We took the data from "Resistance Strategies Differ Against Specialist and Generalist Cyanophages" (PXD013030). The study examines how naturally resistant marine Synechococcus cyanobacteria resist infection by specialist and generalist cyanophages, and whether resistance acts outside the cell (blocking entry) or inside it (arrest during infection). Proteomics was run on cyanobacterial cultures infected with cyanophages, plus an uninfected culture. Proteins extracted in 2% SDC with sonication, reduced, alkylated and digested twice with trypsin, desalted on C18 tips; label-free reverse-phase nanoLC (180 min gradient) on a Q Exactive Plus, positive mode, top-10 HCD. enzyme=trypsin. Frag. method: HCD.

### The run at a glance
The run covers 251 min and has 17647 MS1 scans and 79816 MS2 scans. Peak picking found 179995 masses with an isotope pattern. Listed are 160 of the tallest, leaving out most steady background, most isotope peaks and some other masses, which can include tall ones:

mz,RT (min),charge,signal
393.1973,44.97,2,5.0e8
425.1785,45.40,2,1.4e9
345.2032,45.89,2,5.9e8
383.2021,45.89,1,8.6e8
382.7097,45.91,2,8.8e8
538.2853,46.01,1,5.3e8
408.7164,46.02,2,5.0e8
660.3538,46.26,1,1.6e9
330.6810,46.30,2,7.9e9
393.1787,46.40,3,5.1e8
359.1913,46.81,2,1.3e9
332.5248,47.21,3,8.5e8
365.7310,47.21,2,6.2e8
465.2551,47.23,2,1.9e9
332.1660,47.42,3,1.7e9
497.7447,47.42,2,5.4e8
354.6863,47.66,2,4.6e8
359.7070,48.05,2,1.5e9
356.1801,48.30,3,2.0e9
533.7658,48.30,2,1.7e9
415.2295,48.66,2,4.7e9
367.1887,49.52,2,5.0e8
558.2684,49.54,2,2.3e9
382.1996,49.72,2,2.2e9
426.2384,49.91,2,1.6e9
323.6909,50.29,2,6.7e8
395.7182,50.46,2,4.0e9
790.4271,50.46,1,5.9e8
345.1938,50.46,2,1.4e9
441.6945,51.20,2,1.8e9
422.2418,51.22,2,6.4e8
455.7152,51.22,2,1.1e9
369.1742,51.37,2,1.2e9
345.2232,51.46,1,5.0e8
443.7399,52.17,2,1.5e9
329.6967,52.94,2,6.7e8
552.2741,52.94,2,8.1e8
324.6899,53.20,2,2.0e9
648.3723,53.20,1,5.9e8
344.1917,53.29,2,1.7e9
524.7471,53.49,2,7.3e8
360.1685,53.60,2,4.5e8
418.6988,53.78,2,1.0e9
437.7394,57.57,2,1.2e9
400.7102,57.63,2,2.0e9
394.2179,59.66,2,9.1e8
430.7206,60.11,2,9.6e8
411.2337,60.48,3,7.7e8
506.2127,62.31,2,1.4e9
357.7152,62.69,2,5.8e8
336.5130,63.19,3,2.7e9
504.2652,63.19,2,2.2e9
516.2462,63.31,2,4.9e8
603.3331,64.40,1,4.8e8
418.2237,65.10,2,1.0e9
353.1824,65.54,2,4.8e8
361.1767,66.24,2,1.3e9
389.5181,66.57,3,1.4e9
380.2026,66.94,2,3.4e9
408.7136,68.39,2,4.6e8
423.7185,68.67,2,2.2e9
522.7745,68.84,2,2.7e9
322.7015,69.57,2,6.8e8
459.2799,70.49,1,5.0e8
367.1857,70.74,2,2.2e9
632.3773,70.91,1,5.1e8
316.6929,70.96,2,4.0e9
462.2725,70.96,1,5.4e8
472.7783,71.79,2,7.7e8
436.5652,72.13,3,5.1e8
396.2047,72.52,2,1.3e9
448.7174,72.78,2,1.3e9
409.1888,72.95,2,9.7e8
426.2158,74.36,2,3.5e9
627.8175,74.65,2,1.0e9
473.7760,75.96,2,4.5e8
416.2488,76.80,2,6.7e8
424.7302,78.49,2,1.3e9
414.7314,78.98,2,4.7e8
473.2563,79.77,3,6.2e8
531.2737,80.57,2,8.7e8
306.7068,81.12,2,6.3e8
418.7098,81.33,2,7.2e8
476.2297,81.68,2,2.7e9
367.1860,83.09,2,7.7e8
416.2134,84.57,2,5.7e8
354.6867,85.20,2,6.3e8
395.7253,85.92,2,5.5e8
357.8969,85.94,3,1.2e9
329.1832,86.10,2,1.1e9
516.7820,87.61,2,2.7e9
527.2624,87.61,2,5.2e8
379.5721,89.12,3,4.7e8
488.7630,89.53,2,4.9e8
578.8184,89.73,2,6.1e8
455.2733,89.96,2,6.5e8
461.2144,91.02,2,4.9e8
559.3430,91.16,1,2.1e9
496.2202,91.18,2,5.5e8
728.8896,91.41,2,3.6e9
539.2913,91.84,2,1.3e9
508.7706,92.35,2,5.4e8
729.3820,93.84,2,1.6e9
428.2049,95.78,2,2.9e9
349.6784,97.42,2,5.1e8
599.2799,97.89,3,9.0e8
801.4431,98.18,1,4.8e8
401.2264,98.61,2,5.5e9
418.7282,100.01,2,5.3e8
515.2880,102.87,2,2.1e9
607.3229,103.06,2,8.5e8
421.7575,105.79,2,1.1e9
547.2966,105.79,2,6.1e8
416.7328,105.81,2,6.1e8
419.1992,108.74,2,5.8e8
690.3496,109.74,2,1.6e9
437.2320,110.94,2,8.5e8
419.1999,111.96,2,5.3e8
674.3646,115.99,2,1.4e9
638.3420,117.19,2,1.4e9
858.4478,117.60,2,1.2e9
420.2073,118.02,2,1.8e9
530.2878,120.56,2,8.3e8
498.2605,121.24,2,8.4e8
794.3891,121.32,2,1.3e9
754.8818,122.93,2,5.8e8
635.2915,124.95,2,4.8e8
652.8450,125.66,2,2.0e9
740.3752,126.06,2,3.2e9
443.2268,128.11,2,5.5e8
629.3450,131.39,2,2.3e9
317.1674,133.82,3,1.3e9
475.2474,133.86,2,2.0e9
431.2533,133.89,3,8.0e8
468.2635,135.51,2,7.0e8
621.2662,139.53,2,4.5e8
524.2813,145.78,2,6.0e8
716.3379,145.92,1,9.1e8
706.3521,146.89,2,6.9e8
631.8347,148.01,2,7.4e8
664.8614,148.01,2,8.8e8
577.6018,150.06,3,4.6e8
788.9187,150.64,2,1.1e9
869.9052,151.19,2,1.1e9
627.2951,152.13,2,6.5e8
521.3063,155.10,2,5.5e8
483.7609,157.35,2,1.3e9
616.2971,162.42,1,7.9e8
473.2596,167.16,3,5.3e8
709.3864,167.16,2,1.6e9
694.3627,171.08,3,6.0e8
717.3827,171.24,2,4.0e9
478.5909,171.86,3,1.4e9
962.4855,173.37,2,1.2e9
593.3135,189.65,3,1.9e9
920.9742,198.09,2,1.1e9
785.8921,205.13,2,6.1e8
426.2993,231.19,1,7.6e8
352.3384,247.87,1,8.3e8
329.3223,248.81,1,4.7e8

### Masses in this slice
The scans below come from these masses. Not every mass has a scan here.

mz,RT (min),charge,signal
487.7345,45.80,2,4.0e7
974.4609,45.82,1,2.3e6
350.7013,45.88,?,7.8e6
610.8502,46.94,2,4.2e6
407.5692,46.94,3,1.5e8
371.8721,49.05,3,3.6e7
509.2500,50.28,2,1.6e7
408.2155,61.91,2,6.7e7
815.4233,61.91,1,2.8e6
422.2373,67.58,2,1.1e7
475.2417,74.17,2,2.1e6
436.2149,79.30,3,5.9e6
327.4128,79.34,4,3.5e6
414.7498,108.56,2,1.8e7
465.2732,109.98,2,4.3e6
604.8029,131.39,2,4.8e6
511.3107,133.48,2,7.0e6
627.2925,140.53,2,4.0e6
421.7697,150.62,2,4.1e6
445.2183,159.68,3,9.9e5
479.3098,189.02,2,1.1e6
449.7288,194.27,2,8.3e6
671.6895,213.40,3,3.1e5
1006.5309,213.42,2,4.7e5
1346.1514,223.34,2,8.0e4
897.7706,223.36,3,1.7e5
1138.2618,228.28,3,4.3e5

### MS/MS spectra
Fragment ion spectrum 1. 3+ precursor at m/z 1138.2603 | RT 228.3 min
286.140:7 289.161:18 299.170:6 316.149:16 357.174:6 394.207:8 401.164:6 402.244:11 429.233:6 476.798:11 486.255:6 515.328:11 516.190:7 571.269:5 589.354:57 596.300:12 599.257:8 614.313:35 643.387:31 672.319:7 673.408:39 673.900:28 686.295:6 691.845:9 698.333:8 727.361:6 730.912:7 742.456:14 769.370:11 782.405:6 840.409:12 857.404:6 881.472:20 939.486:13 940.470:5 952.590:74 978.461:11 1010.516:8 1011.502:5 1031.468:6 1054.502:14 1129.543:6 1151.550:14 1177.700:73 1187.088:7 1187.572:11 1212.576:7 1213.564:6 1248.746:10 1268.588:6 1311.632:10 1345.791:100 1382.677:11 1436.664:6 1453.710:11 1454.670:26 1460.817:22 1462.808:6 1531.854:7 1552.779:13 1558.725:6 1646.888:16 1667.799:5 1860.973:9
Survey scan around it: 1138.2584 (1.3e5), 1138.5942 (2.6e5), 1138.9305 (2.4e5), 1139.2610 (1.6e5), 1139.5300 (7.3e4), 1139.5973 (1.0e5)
Fragment annotation: 289.161 [y2] | 402.244 [y3] | 515.328 [y4] | 643.387 [y5] | 742.456 [y6] | 952.590 [y8] | 476.798 [y8++] | 1177.700 [y10] | 589.354 [y10++] | 1248.746 [y11] | 1345.791 [y12] | 1460.817 [y13] | 730.912 [y13++] | 1531.854 [y14] | 1646.888 [y15] | 1860.973 [y17] | 316.149 [b3] | 429.233 [b4] | 486.255 [b5] | 614.313 [b6] | 782.405 [b8] | 881.472 [b9] | 1010.516 [b10] | 1212.576 [b12] | 1311.632 [b13] | 1382.677 [b14] | 1453.710 [b15] | 1552.779 [b16] | 1667.799 [b17] | 596.300 [b6-H2O] | 286.140 [internal-DLG] | 299.170 [internal-LGQ] | 357.174 [internal-DVAA] | 394.207 [internal-PAPQ] | 401.164 [internal-DVDA]
Putative IDs:
- SLDLGQPAVESDVAAVDVDADPAPQPLVQLLNR 0.99

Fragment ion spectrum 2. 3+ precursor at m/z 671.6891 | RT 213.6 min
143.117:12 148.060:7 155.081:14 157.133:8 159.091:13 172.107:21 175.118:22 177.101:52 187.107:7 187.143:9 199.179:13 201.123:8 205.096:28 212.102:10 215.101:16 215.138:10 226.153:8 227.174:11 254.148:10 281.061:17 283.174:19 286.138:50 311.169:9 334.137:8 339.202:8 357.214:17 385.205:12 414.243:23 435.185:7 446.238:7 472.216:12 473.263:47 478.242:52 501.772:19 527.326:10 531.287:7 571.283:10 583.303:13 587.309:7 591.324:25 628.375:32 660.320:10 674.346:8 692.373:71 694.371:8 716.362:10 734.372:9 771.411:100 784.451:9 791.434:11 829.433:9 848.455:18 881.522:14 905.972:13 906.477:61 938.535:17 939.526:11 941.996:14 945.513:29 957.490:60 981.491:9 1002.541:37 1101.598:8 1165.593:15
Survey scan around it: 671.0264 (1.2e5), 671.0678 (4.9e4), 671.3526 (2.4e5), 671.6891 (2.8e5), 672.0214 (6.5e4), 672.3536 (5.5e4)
Fragment annotation: 175.118 [y1] | 478.242 [y4] | 591.324 [y5] | 692.373 [y6] | 791.434 [y7] | 848.455 [y8] | 945.513 [y9] | 473.263 [y9++] | 1002.541 [y10] | 501.772 [y10++] | 1165.593 [y11] | 583.303 [y11++] | 205.096 [b2] | 334.137 [b3] | 435.185 [b4] | 734.372 [b7] | 414.243 [y4-CH4SO] | 527.326 [y5-CH4SO] | 628.375 [y6-CH4SO] | 881.522 [y9-CH4SO] | 938.535 [y10-CH4SO] | 1101.598 [y11-CH4SO] | 716.362 [b7-H2O] | 829.433 [b8-H2O] | 177.101 [a2] | 212.102 [internal-GPG] | 254.148 [internal-PGV] | 311.169 [internal-GPGV]
Putative IDs:
- GFETSVLLYGPGVTLGVM[+15.9949]R selected as M+1 0.99

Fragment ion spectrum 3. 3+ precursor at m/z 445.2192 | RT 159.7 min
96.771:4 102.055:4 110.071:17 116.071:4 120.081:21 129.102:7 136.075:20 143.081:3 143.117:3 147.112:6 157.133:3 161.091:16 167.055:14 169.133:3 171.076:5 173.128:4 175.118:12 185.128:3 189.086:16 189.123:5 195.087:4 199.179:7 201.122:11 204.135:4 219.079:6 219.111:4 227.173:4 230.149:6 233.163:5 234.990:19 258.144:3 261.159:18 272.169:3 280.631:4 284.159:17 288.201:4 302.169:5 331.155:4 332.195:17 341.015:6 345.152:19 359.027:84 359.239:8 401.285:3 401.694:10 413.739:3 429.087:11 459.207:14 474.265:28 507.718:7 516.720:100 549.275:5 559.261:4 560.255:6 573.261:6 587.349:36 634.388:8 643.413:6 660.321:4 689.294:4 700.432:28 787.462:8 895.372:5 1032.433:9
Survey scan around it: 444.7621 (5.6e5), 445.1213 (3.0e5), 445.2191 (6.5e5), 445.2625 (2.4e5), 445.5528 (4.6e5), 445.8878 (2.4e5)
Fragment annotation: 189.123 [y2] | 195.087 [b2] | 560.255 [b5] | 280.631 [b5++] | 689.294 [b6] | 345.152 [b6++] | 401.694 [b7++] | 459.207 [b8++] | 1032.433 [b9] | 516.720 [b9++] | 573.261 [b10++] | 507.718 [b9-H2O++] | 102.055 [immonium E] | 110.071 [immonium H]
Putative IDs:
- HGIDHELDDLIG 0.99
Likely interfering peptide: TSLLDAIR [z=2] - 175.118 [y1] | 189.086 [b2] | 288.201 [y2] | 302.169 [b3] | 359.239 [y3] | 474.265 [y4] | 587.349 [y5] | 700.432 [y6] | 787.462 [y7]

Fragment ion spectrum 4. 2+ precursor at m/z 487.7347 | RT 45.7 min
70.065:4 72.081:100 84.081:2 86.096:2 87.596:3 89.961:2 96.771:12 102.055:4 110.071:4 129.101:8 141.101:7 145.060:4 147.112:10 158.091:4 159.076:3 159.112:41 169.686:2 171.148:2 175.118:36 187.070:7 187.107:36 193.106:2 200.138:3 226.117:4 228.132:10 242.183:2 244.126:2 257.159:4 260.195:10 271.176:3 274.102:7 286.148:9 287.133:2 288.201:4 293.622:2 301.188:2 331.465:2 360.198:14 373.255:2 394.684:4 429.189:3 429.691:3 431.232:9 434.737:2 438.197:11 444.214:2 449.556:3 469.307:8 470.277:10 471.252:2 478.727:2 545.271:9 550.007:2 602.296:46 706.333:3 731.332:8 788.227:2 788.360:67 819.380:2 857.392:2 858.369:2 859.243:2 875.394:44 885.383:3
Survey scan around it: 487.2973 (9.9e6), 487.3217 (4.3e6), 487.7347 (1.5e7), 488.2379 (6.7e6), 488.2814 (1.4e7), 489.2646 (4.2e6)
Fragment annotation: 175.118 [y1] | 360.198 [y3] | 431.232 [y4] | 545.271 [y5] | 602.296 [y6] | 731.332 [y7] | 788.360 [y8] | 394.684 [y8++] | 875.394 [y9] | 438.197 [y9++] | 187.107 [b2] | 244.126 [b3] | 158.091 [y1-NH3] | 286.148 [y2-NH3] | 857.392 [y9-H2O] | 858.369 [y9-NH3] | 429.189 [y9-H2O++] | 429.691 [y9-NH3++] | 226.117 [b3-H2O] | 159.112 [a2] | 478.727 [p-H2O++] | 145.060 [internal-SG] | 159.076 [internal-GE-CO] | 187.070 [internal-GE] | 274.102 [internal-SGE] | 72.081 [immonium V] | 102.055 [immonium E]
Putative IDs:
- VSGEGNAGQR 0.99

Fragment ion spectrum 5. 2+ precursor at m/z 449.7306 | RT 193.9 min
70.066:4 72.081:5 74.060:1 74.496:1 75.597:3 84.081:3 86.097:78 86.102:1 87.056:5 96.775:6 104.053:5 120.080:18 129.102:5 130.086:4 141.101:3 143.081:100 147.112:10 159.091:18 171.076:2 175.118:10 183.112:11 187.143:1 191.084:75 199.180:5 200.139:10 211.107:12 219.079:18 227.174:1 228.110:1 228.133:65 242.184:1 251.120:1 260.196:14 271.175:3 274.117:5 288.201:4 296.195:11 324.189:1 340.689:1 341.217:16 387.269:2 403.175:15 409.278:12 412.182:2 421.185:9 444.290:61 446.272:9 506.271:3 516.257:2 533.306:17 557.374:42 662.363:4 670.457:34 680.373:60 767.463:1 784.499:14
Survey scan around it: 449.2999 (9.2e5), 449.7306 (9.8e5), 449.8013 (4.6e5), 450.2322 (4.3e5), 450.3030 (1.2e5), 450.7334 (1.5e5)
Fragment annotation: 147.112 [y1] | 260.196 [y2] | 446.272 [y3] | 533.306 [y4] | 680.373 [y5] | 340.689 [y5++] | 219.079 [b2] | 129.102 [y1-H2O] | 130.086 [y1-NH3] | 242.184 [y2-H2O] | 662.363 [y5-H2O] | 191.084 [a2] | 403.175 [internal-FSW-H2O] | 421.185 [internal-FSW] | 84.081 [immonium K-NH3] | 86.097 [immonium L/I] | 104.053 [immonium M] | 120.080 [immonium F] | 159.091 [immonium W]
Putative IDs:
- SMFSWLK 0.90
Likely interfering peptide: LNLLGVLR [z=2] - 175.118 [y1] | 228.133 [b2] | 288.201 [y2] | 341.217 [b3] | 387.269 [y3] | 444.290 [y4] | 557.374 [y5] | 670.457 [y6] | 784.499 [y7]

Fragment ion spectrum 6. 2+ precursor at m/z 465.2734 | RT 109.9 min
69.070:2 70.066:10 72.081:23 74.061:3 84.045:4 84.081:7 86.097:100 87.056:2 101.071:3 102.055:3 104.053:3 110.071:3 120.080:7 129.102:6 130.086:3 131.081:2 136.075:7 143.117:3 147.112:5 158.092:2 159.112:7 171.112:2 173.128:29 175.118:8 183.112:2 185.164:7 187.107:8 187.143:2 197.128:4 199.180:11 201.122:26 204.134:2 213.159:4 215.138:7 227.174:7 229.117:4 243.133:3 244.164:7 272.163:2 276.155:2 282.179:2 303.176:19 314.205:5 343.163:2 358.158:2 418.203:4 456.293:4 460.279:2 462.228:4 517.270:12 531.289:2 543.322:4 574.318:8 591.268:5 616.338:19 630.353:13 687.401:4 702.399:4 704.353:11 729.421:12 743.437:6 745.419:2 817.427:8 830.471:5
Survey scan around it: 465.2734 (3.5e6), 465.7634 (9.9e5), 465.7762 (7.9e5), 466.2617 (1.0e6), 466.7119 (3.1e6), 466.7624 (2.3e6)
Fragment annotation: 175.118 [y1] | 303.176 [y2] | 418.203 [y3] | 517.270 [y4] | 616.338 [y5] | 729.421 [y6] | 201.122 [b2] | 314.205 [b3] | 158.092 [y1-NH3] | 183.112 [b2-H2O] | 173.128 [a2] | 185.164 [internal-IV-CO] | 199.180 [internal-LI-CO] | 213.159 [internal-IV] | 227.174 [internal-LI] | 72.081 [immonium V] | 84.045 [immonium Q-NH3] | 86.097 [immonium L/I] | 101.071 [immonium Q]
Putative IDs:
- SLIVVDQR 0.99

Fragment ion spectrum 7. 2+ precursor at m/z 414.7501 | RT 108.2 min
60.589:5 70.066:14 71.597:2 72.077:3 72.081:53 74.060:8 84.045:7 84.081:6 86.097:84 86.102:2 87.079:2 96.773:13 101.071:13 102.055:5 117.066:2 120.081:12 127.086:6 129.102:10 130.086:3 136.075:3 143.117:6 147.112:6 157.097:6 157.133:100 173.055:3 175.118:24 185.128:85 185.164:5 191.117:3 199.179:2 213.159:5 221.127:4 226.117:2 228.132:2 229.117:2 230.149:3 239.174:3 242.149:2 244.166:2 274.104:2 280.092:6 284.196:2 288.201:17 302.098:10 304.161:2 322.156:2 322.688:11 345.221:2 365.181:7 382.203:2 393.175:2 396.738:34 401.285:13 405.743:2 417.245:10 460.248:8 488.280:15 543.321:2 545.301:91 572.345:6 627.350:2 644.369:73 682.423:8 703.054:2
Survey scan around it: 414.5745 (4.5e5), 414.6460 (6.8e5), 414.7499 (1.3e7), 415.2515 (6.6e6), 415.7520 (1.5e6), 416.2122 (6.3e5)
Fragment annotation: 175.118 [y1] | 304.161 [y2] | 417.245 [y3] | 488.280 [y4] | 545.301 [y5] | 644.369 [y6] | 322.688 [y6++] | 185.128 [b2] | 284.196 [b3] | 627.350 [y6-NH3] | 157.133 [a2] | 405.743 [p-H2O++] | 129.102 [internal-VG-CO] | 157.097 [internal-VG] | 185.164 [internal-LV-CO] | 213.159 [internal-LV] | 228.132 [internal-VGA] | 242.149 [internal-GAL] | 72.081 [immonium V] | 84.045 [immonium E-H2O] | 86.097 [immonium L/I] | 102.055 [immonium E]
Putative IDs:
- ALVGALER 0.99

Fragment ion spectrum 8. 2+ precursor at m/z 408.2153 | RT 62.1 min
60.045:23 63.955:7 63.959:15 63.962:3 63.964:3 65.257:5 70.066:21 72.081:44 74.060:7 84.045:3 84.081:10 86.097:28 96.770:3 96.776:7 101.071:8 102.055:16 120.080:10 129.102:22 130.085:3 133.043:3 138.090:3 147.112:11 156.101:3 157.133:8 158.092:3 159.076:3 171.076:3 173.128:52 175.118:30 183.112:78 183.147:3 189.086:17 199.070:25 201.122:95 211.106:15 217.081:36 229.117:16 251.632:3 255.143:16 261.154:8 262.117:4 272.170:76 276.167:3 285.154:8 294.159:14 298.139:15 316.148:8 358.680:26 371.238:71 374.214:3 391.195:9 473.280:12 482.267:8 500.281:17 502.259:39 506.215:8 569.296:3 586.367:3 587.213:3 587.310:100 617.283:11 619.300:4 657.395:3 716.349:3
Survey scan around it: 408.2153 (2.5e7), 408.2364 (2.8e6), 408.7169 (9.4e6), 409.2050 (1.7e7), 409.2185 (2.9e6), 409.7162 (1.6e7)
Fragment annotation: 175.118 [y1] | 272.170 [y2] | 371.238 [y3] | 500.281 [y4] | 587.310 [y5] | 294.159 [y5++] | 229.117 [b2] | 316.148 [b3] | 158.092 [y1-NH3] | 255.143 [y2-NH3] | 482.267 [y4-H2O] | 569.296 [y5-H2O] | 285.154 [y5-H2O++] | 211.106 [b2-H2O] | 298.139 [b3-H2O] | 102.055 [a1] | 201.122 [a2] | 189.086 [internal-SE-CO] | 199.070 [internal-SE-H2O] | 217.081 [internal-SE] | 60.045 [immonium S] | 70.066 [immonium P] | 72.081 [immonium V] | 84.045 [immonium E-H2O]
Putative IDs:
- EVSEVPR 0.99

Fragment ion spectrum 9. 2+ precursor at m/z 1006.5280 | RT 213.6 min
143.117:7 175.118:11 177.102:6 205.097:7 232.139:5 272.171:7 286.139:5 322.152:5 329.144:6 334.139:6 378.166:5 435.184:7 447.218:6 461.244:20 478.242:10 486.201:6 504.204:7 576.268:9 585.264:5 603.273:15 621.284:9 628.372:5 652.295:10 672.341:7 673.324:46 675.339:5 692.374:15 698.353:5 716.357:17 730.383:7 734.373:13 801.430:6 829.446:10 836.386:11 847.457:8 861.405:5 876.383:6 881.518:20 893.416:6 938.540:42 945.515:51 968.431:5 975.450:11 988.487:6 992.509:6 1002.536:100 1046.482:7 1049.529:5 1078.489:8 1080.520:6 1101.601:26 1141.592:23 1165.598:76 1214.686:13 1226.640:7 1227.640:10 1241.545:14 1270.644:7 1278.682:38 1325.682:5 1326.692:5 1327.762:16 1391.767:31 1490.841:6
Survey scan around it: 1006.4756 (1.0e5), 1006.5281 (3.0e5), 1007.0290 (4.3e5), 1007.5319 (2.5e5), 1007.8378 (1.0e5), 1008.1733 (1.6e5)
Fragment annotation: 175.118 [y1] | 322.152 [y2] | 478.242 [y4] | 692.374 [y6] | 945.515 [y9] | 1002.536 [y10] | 1165.598 [y11] | 1278.682 [y12] | 1391.767 [y13] | 1490.841 [y14] | 205.097 [b2] | 334.139 [b3] | 435.184 [b4] | 621.284 [b6] | 734.373 [b7] | 847.457 [b8] | 628.372 [y6-CH4SO] | 881.518 [y9-CH4SO] | 938.540 [y10-CH4SO] | 1101.601 [y11-CH4SO] | 1214.686 [y12-CH4SO] | 1327.762 [y13-CH4SO] | 504.204 [b5-H2O] | 603.273 [b6-H2O] | 716.357 [b7-H2O] | 829.446 [b8-H2O] | 992.509 [b9-H2O] | 1049.529 [b10-H2O] | 177.102 [a2] | 378.166 [internal-FET]
Putative IDs:
- GFETSVLLYGPGVTLGVM[+15.9949]R 0.99

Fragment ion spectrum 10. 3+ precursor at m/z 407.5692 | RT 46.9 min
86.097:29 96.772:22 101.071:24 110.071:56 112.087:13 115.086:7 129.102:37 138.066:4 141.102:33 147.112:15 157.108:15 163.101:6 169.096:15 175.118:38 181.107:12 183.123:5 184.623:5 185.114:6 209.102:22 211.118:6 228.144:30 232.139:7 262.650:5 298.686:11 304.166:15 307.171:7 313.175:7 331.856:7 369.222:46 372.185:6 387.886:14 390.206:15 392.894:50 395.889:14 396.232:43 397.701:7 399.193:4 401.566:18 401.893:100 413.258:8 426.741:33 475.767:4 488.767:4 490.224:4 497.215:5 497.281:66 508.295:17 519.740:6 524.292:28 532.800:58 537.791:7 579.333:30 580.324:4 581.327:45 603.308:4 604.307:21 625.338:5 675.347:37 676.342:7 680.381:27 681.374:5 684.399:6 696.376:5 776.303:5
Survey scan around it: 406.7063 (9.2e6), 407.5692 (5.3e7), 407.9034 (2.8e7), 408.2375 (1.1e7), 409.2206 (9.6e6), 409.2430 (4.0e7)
Fragment annotation: 175.118 [y1] | 369.222 [y3] | 185.114 [y3++] | 298.686 [y5++] | 497.281 [y9++] | 331.856 [y9+++] | 532.800 [y10++] | 228.144 [b2] | 163.101 [b3++] | 396.232 [b4] | 524.292 [b5] | 262.650 [b5++] | 625.338 [b6] | 313.175 [b6++] | 696.376 [b7] | 426.741 [b8++] | 157.108 [y1-H2O] | 508.295 [y4-NH3] | 579.333 [y5-NH3] | 680.381 [y6-NH3] | 488.767 [y9-NH3++] | 211.118 [b2-NH3] | 304.166 [b6-H2O++] | 401.566 [p-H2O+++] | 401.893 [p-NH3+++] | 141.102 [internal-AP-CO] | 169.096 [internal-AP] | 372.185 [internal-AQTA] | 101.071 [immonium Q] | 112.087 [immonium R-NH3]
Putative IDs:
- RAPAQTARPPR 0.99

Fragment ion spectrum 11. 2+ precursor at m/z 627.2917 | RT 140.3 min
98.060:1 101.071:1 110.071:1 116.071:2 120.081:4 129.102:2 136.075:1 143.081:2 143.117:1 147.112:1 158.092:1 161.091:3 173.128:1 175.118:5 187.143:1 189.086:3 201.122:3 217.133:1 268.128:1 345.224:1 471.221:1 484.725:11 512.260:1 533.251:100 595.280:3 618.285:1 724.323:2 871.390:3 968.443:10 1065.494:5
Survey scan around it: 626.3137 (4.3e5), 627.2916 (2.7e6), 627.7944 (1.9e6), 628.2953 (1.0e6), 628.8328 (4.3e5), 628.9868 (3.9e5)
Fragment annotation: 175.118 [y1] | 595.280 [y5] | 724.323 [y6] | 871.390 [y7] | 968.443 [y8] | 484.725 [y8++] | 1065.494 [y9] | 533.251 [y9++] | 189.086 [b2] | 158.092 [y1-NH3] | 268.128 [b3-H2O] | 161.091 [a2] | 618.285 [p-H2O++] | 471.221 [internal-PPFE] | 120.081 [immonium F]
Putative IDs:
- STPPFEGFSER 0.99

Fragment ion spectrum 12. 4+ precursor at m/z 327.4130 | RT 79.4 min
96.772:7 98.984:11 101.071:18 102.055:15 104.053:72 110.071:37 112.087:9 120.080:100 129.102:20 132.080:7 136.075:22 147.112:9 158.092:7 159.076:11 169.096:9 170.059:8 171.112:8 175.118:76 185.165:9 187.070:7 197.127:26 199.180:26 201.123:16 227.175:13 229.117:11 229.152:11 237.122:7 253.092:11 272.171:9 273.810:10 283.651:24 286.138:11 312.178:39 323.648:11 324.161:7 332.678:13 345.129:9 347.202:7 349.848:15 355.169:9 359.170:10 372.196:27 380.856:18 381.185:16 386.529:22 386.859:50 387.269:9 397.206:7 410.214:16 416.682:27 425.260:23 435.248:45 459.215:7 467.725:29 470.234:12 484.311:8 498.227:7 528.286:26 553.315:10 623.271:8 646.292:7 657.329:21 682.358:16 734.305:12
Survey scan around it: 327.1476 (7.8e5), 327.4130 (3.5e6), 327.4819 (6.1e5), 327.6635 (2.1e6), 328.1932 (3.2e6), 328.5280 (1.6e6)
Fragment annotation: 175.118 [y1] | 312.178 [y2] | 425.260 [y3] | 553.315 [y4] | 682.358 [y5] | 410.214 [y6++] | 273.810 [y6+++] | 467.725 [y7++] | 349.848 [y8+++] | 498.227 [b8++] | 158.092 [y1-NH3] | 332.678 [y5-H2O++] | 459.215 [y7-NH3++] | 101.071 [immonium Q] | 102.055 [immonium E] | 104.053 [immonium M] | 110.071 [immonium H] | 112.087 [immonium R-NH3]
Putative IDs:
- MQLDHEQLHR 0.99

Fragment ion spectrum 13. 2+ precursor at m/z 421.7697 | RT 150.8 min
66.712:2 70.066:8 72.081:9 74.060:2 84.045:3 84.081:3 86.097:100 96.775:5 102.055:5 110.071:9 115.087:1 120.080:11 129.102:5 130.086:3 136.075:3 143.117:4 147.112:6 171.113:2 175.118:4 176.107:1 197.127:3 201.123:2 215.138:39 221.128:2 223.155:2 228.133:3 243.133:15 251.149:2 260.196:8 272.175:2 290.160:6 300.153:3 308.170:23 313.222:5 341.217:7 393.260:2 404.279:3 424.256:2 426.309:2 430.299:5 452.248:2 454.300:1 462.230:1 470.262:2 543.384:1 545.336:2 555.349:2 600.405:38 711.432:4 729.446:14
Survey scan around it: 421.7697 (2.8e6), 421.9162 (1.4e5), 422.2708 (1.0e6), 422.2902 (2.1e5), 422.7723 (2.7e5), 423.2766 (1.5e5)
Fragment annotation: 147.112 [y1] | 260.196 [y2] | 430.299 [y4] | 543.384 [y5] | 600.405 [y6] | 729.446 [y7] | 243.133 [b2] | 300.153 [b3] | 470.262 [b5] | 129.102 [y1-H2O] | 130.086 [y1-NH3] | 711.432 [y7-H2O] | 452.248 [b5-H2O] | 215.138 [a2] | 143.117 [internal-GL-CO] | 171.113 [internal-GL] | 228.133 [internal-GLG] | 341.217 [internal-GLGL] | 84.045 [immonium E-H2O] | 84.081 [immonium K-NH3] | 86.097 [immonium L/I] | 102.055 [immonium E]
Putative IDs:
- LEGLGLIK 0.99

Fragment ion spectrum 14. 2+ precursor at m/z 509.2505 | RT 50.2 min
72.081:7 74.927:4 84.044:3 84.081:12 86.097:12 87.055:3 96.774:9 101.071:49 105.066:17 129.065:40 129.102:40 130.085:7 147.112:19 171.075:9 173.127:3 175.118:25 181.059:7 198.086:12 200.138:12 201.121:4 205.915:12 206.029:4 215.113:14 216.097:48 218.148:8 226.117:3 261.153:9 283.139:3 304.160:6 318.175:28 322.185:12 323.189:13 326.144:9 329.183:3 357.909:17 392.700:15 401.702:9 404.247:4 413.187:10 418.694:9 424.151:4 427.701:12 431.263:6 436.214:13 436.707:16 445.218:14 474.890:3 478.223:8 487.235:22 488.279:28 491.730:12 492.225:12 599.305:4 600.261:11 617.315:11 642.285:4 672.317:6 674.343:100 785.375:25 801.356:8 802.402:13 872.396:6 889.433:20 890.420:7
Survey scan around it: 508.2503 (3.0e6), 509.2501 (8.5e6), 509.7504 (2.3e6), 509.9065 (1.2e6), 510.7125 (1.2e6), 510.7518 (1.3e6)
Fragment annotation: 147.112 [y1] | 261.153 [y2] | 318.175 [y3] | 431.263 [y4] | 488.279 [y5] | 617.315 [y6] | 674.343 [y7] | 802.402 [y8] | 401.702 [y8++] | 889.433 [y9] | 445.218 [y9++] | 129.065 [b2] | 216.097 [b3] | 129.102 [y1-H2O] | 130.085 [y1-NH3] | 599.305 [y6-H2O] | 785.375 [y8-NH3] | 392.700 [y8-H2O++] | 872.396 [y9-NH3] | 436.214 [y9-H2O++] | 436.707 [y9-NH3++] | 198.086 [b3-H2O] | 326.144 [b4-H2O] | 101.071 [a2] | 84.044 [immonium E-H2O] | 84.081 [immonium K-NH3] | 86.097 [immonium L/I] | 87.055 [immonium N]
Putative IDs:
- GASQGEGLGNK 0.99

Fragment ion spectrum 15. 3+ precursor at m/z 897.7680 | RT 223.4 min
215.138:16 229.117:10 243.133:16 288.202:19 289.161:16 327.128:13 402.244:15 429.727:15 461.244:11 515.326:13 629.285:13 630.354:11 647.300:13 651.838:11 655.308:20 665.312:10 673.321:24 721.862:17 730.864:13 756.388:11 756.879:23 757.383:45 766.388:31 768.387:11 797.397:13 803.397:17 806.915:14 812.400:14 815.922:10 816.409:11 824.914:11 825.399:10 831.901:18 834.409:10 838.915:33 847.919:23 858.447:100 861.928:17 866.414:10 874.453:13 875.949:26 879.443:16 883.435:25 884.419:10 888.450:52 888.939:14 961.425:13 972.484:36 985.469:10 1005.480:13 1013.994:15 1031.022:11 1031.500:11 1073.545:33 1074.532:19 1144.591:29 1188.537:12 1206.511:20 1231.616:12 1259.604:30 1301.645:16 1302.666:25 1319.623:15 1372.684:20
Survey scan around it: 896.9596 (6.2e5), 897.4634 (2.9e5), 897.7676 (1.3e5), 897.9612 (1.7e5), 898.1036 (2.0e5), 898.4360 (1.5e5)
Fragment annotation: 289.161 [y2] | 402.244 [y3] | 515.326 [y4] | 630.354 [y5] | 858.447 [y7] | 429.727 [y7++] | 972.484 [y8] | 1073.545 [y9] | 1259.604 [y11] | 1372.684 [y12] | 1013.994 [y20++] | 243.133 [b2] | 665.312 [b6] | 1005.480 [y20-NH3++] | 647.300 [b6-H2O] | 215.138 [a2] | 327.128 [internal-PGGD]
Putative IDs:
- EIFSTSPGGDSGAILDATNPMDLINR 0.99

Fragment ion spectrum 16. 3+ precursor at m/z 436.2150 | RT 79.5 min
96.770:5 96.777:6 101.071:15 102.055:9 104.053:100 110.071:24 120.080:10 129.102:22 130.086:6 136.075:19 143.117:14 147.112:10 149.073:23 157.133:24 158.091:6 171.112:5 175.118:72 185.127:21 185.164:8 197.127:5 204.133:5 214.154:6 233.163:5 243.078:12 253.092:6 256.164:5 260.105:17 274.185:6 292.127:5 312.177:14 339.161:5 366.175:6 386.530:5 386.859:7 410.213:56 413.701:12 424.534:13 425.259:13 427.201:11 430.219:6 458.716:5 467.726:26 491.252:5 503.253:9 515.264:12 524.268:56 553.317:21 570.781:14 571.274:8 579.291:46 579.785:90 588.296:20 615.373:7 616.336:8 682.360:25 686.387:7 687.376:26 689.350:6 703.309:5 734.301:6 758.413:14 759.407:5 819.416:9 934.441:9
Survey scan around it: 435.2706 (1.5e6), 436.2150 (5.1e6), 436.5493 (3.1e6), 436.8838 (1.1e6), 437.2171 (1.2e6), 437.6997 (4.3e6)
Same neutral mass as scan 12, at another charge and at about the same time. The peaks in common include that scan's y1, y2, y3, y4, y5, y6++ and y7++.
Fragment annotation: 175.118 [y1] | 312.177 [y2] | 425.259 [y3] | 553.317 [y4] | 682.360 [y5] | 819.416 [y6] | 410.213 [y6++] | 934.441 [y7] | 467.726 [y7++] | 524.268 [y8++] | 588.296 [y9++] | 260.105 [b2] | 158.091 [y1-NH3] | 458.716 [y7-H2O++] | 515.264 [y8-H2O++] | 579.291 [y9-H2O++] | 579.785 [y9-NH3++] | 243.078 [b2-NH3] | 253.092 [internal-DH] | 366.175 [internal-LDH] | 101.071 [immonium Q] | 102.055 [immonium E] | 104.053 [immonium M] | 110.071 [immonium H]
Putative IDs:
- MQLDHEQLHR 0.99

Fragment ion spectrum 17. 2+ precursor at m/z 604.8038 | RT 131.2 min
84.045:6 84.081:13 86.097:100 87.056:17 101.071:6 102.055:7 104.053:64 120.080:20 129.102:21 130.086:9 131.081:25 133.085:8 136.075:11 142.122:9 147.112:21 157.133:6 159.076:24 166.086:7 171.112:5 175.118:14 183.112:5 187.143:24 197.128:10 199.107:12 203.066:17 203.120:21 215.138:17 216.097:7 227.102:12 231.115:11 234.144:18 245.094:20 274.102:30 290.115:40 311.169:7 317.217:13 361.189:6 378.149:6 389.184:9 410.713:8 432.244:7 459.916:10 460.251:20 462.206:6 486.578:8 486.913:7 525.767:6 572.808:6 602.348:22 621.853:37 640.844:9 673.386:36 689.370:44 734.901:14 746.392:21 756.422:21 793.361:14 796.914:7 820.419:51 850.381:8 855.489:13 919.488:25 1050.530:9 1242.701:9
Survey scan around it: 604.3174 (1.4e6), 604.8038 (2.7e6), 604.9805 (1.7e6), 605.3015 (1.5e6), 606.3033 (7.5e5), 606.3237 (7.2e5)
Fragment annotation: 147.112 [y1] | 317.217 [y3] | 432.244 [y4] | 602.348 [y6] | 673.386 [y7] | 820.419 [y8] | 410.713 [y8++] | 919.488 [y9] | 460.251 [y9++] | 1050.530 [y10] | 525.767 [y10++] | 159.076 [b2] | 290.115 [b3] | 389.184 [b4] | 129.102 [y1-H2O] | 130.086 [y1-NH3] | 756.422 [y8-CH4SO] | 855.489 [y9-CH4SO] | 131.081 [a2] | 361.189 [a4] | 171.112 [internal-GL] | 203.120 [internal-MV-CO] | 231.115 [internal-MV] | 378.149 [internal-MVM[+15.9949]] | 84.081 [immonium K-NH3] | 86.097 [immonium L/I] | 104.053 [immonium M]
Putative IDs:
- SAMVM[+15.9949]AGLDGIK 0.99

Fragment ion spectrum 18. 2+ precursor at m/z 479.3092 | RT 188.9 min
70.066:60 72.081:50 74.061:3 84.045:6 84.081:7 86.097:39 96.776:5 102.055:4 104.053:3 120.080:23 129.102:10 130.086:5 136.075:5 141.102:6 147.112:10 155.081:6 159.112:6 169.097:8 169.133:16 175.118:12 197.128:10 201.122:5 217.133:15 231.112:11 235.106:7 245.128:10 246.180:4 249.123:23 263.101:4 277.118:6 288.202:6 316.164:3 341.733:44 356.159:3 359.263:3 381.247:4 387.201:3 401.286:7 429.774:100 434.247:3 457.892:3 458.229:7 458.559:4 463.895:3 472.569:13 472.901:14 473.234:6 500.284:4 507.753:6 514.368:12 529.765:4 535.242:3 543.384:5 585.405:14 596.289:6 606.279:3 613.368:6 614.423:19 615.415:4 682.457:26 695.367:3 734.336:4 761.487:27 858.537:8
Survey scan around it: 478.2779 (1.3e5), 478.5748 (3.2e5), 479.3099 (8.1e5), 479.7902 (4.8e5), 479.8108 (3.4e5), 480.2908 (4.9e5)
Fragment annotation: 147.112 [y1] | 246.180 [y2] | 359.263 [y3] | 543.384 [y5] | 614.423 [y6] | 761.487 [y7] | 381.247 [y7++] | 858.537 [y8] | 429.774 [y8++] | 197.128 [b2] | 129.102 [y1-H2O] | 130.086 [y1-NH3] | 169.133 [a2] | 217.133 [internal-PF-CO] | 245.128 [internal-PF] | 316.164 [internal-PFA] | 387.201 [internal-PFAA] | 500.284 [internal-PFAAL] | 613.368 [internal-PFAALL] | 70.066 [immonium P] | 72.081 [immonium V] | 84.081 [immonium K-NH3] | 86.097 [immonium L/I] | 120.080 [immonium F]
Putative IDs:
- VPFAALLVK 0.99
Likely interfering peptide: EFPALLLR [z=2] - 175.118 [y1] | 277.118 [b2] | 288.202 [y2] | 401.286 [y3] | 514.368 [y4] | 585.405 [y5] | 682.457 [y6]

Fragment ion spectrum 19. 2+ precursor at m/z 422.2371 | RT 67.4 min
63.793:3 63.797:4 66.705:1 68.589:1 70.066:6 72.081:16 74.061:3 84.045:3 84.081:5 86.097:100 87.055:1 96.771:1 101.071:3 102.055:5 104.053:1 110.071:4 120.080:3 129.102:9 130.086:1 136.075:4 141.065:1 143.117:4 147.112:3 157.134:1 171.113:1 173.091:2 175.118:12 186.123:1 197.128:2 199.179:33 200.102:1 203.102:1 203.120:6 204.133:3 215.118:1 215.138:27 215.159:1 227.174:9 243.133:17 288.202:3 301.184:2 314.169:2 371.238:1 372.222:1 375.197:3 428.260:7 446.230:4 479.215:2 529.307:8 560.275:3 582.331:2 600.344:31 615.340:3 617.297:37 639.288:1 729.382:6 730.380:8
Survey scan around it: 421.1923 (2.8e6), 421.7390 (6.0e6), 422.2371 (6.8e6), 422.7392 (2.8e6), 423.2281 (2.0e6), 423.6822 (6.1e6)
Fragment annotation: 175.118 [y1] | 375.197 [y3] | 446.230 [y4] | 560.275 [y5] | 617.297 [y6] | 730.380 [y7] | 227.174 [b2] | 199.179 [a2] | 143.117 [internal-LG-CO] | 171.113 [internal-LG] | 84.045 [immonium E-H2O] | 86.097 [immonium L/I] | 87.055 [immonium N] | 102.055 [immonium E]
Putative IDs:
- LLGNAAER 0.99

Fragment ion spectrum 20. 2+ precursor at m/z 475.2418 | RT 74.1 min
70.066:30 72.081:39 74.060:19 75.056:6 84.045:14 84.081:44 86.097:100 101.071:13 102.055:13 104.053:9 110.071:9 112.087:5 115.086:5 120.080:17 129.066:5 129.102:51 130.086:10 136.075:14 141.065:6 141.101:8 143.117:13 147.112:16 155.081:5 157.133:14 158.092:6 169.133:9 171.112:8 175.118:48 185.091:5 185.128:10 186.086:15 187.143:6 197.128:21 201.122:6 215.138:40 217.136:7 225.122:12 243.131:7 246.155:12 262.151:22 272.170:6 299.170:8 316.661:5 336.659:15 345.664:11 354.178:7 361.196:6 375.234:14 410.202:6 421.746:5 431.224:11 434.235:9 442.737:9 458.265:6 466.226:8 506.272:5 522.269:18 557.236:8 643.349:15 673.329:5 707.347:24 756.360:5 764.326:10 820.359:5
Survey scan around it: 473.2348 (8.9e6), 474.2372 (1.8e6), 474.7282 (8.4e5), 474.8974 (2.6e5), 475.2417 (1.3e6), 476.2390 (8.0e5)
Fragment annotation: 175.118 [y1] | 262.151 [y2] | 375.234 [y3] | 522.269 [y4] | 707.347 [y6] | 354.178 [y6++] | 243.131 [b2] | 158.092 [y1-NH3] | 316.661 [y5-H2O++] | 643.349 [y6-CH4SO] | 345.664 [y6-NH3++] | 225.122 [b2-H2O] | 410.202 [b4-H2O] | 557.236 [b5-H2O] | 102.055 [a1] | 215.138 [a2] | 299.170 [internal-LGQ] | 84.045 [immonium E-H2O] | 86.097 [immonium L/I] | 101.071 [immonium Q] | 104.053 [immonium M] | 112.087 [immonium R-NH3]
Putative IDs:
- ELGQM[+15.9949]ISR 0.99

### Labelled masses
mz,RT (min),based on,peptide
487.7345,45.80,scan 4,VSGEGNAGQR
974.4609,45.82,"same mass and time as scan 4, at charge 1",VSGEGNAGQR
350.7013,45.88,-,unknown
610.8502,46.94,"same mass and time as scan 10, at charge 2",RAPAQTARPPR
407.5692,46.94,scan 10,RAPAQTARPPR
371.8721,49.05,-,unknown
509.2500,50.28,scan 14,GASQGEGLGNK
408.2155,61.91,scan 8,EVSEVPR
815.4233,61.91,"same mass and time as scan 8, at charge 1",EVSEVPR
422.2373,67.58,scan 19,LLGNAAER
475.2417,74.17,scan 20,ELGQM[+15.9949]ISR
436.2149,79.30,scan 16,MQLDHEQLHR
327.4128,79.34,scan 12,MQLDHEQLHR
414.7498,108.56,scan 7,ALVGALER
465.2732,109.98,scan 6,SLIVVDQR
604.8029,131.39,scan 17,SAMVM[+15.9949]AGLDGIK
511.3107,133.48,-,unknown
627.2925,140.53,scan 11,STPPFEGFSER
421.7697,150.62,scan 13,LEGLGLIK
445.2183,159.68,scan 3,HGIDHELDDLIG
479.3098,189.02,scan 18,VPFAALLVK
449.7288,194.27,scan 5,SMFSWLK
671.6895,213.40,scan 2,GFETSVLLYGPGVTLGVM[+15.9949]R selected as M+1
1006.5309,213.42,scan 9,GFETSVLLYGPGVTLGVM[+15.9949]R
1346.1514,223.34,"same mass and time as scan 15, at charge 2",EIFSTSPGGDSGAILDATNPMDLINR
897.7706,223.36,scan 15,EIFSTSPGGDSGAILDATNPMDLINR
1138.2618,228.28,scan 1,SLDLGQPAVESDVAAVDVDADPAPQPLVQLLNR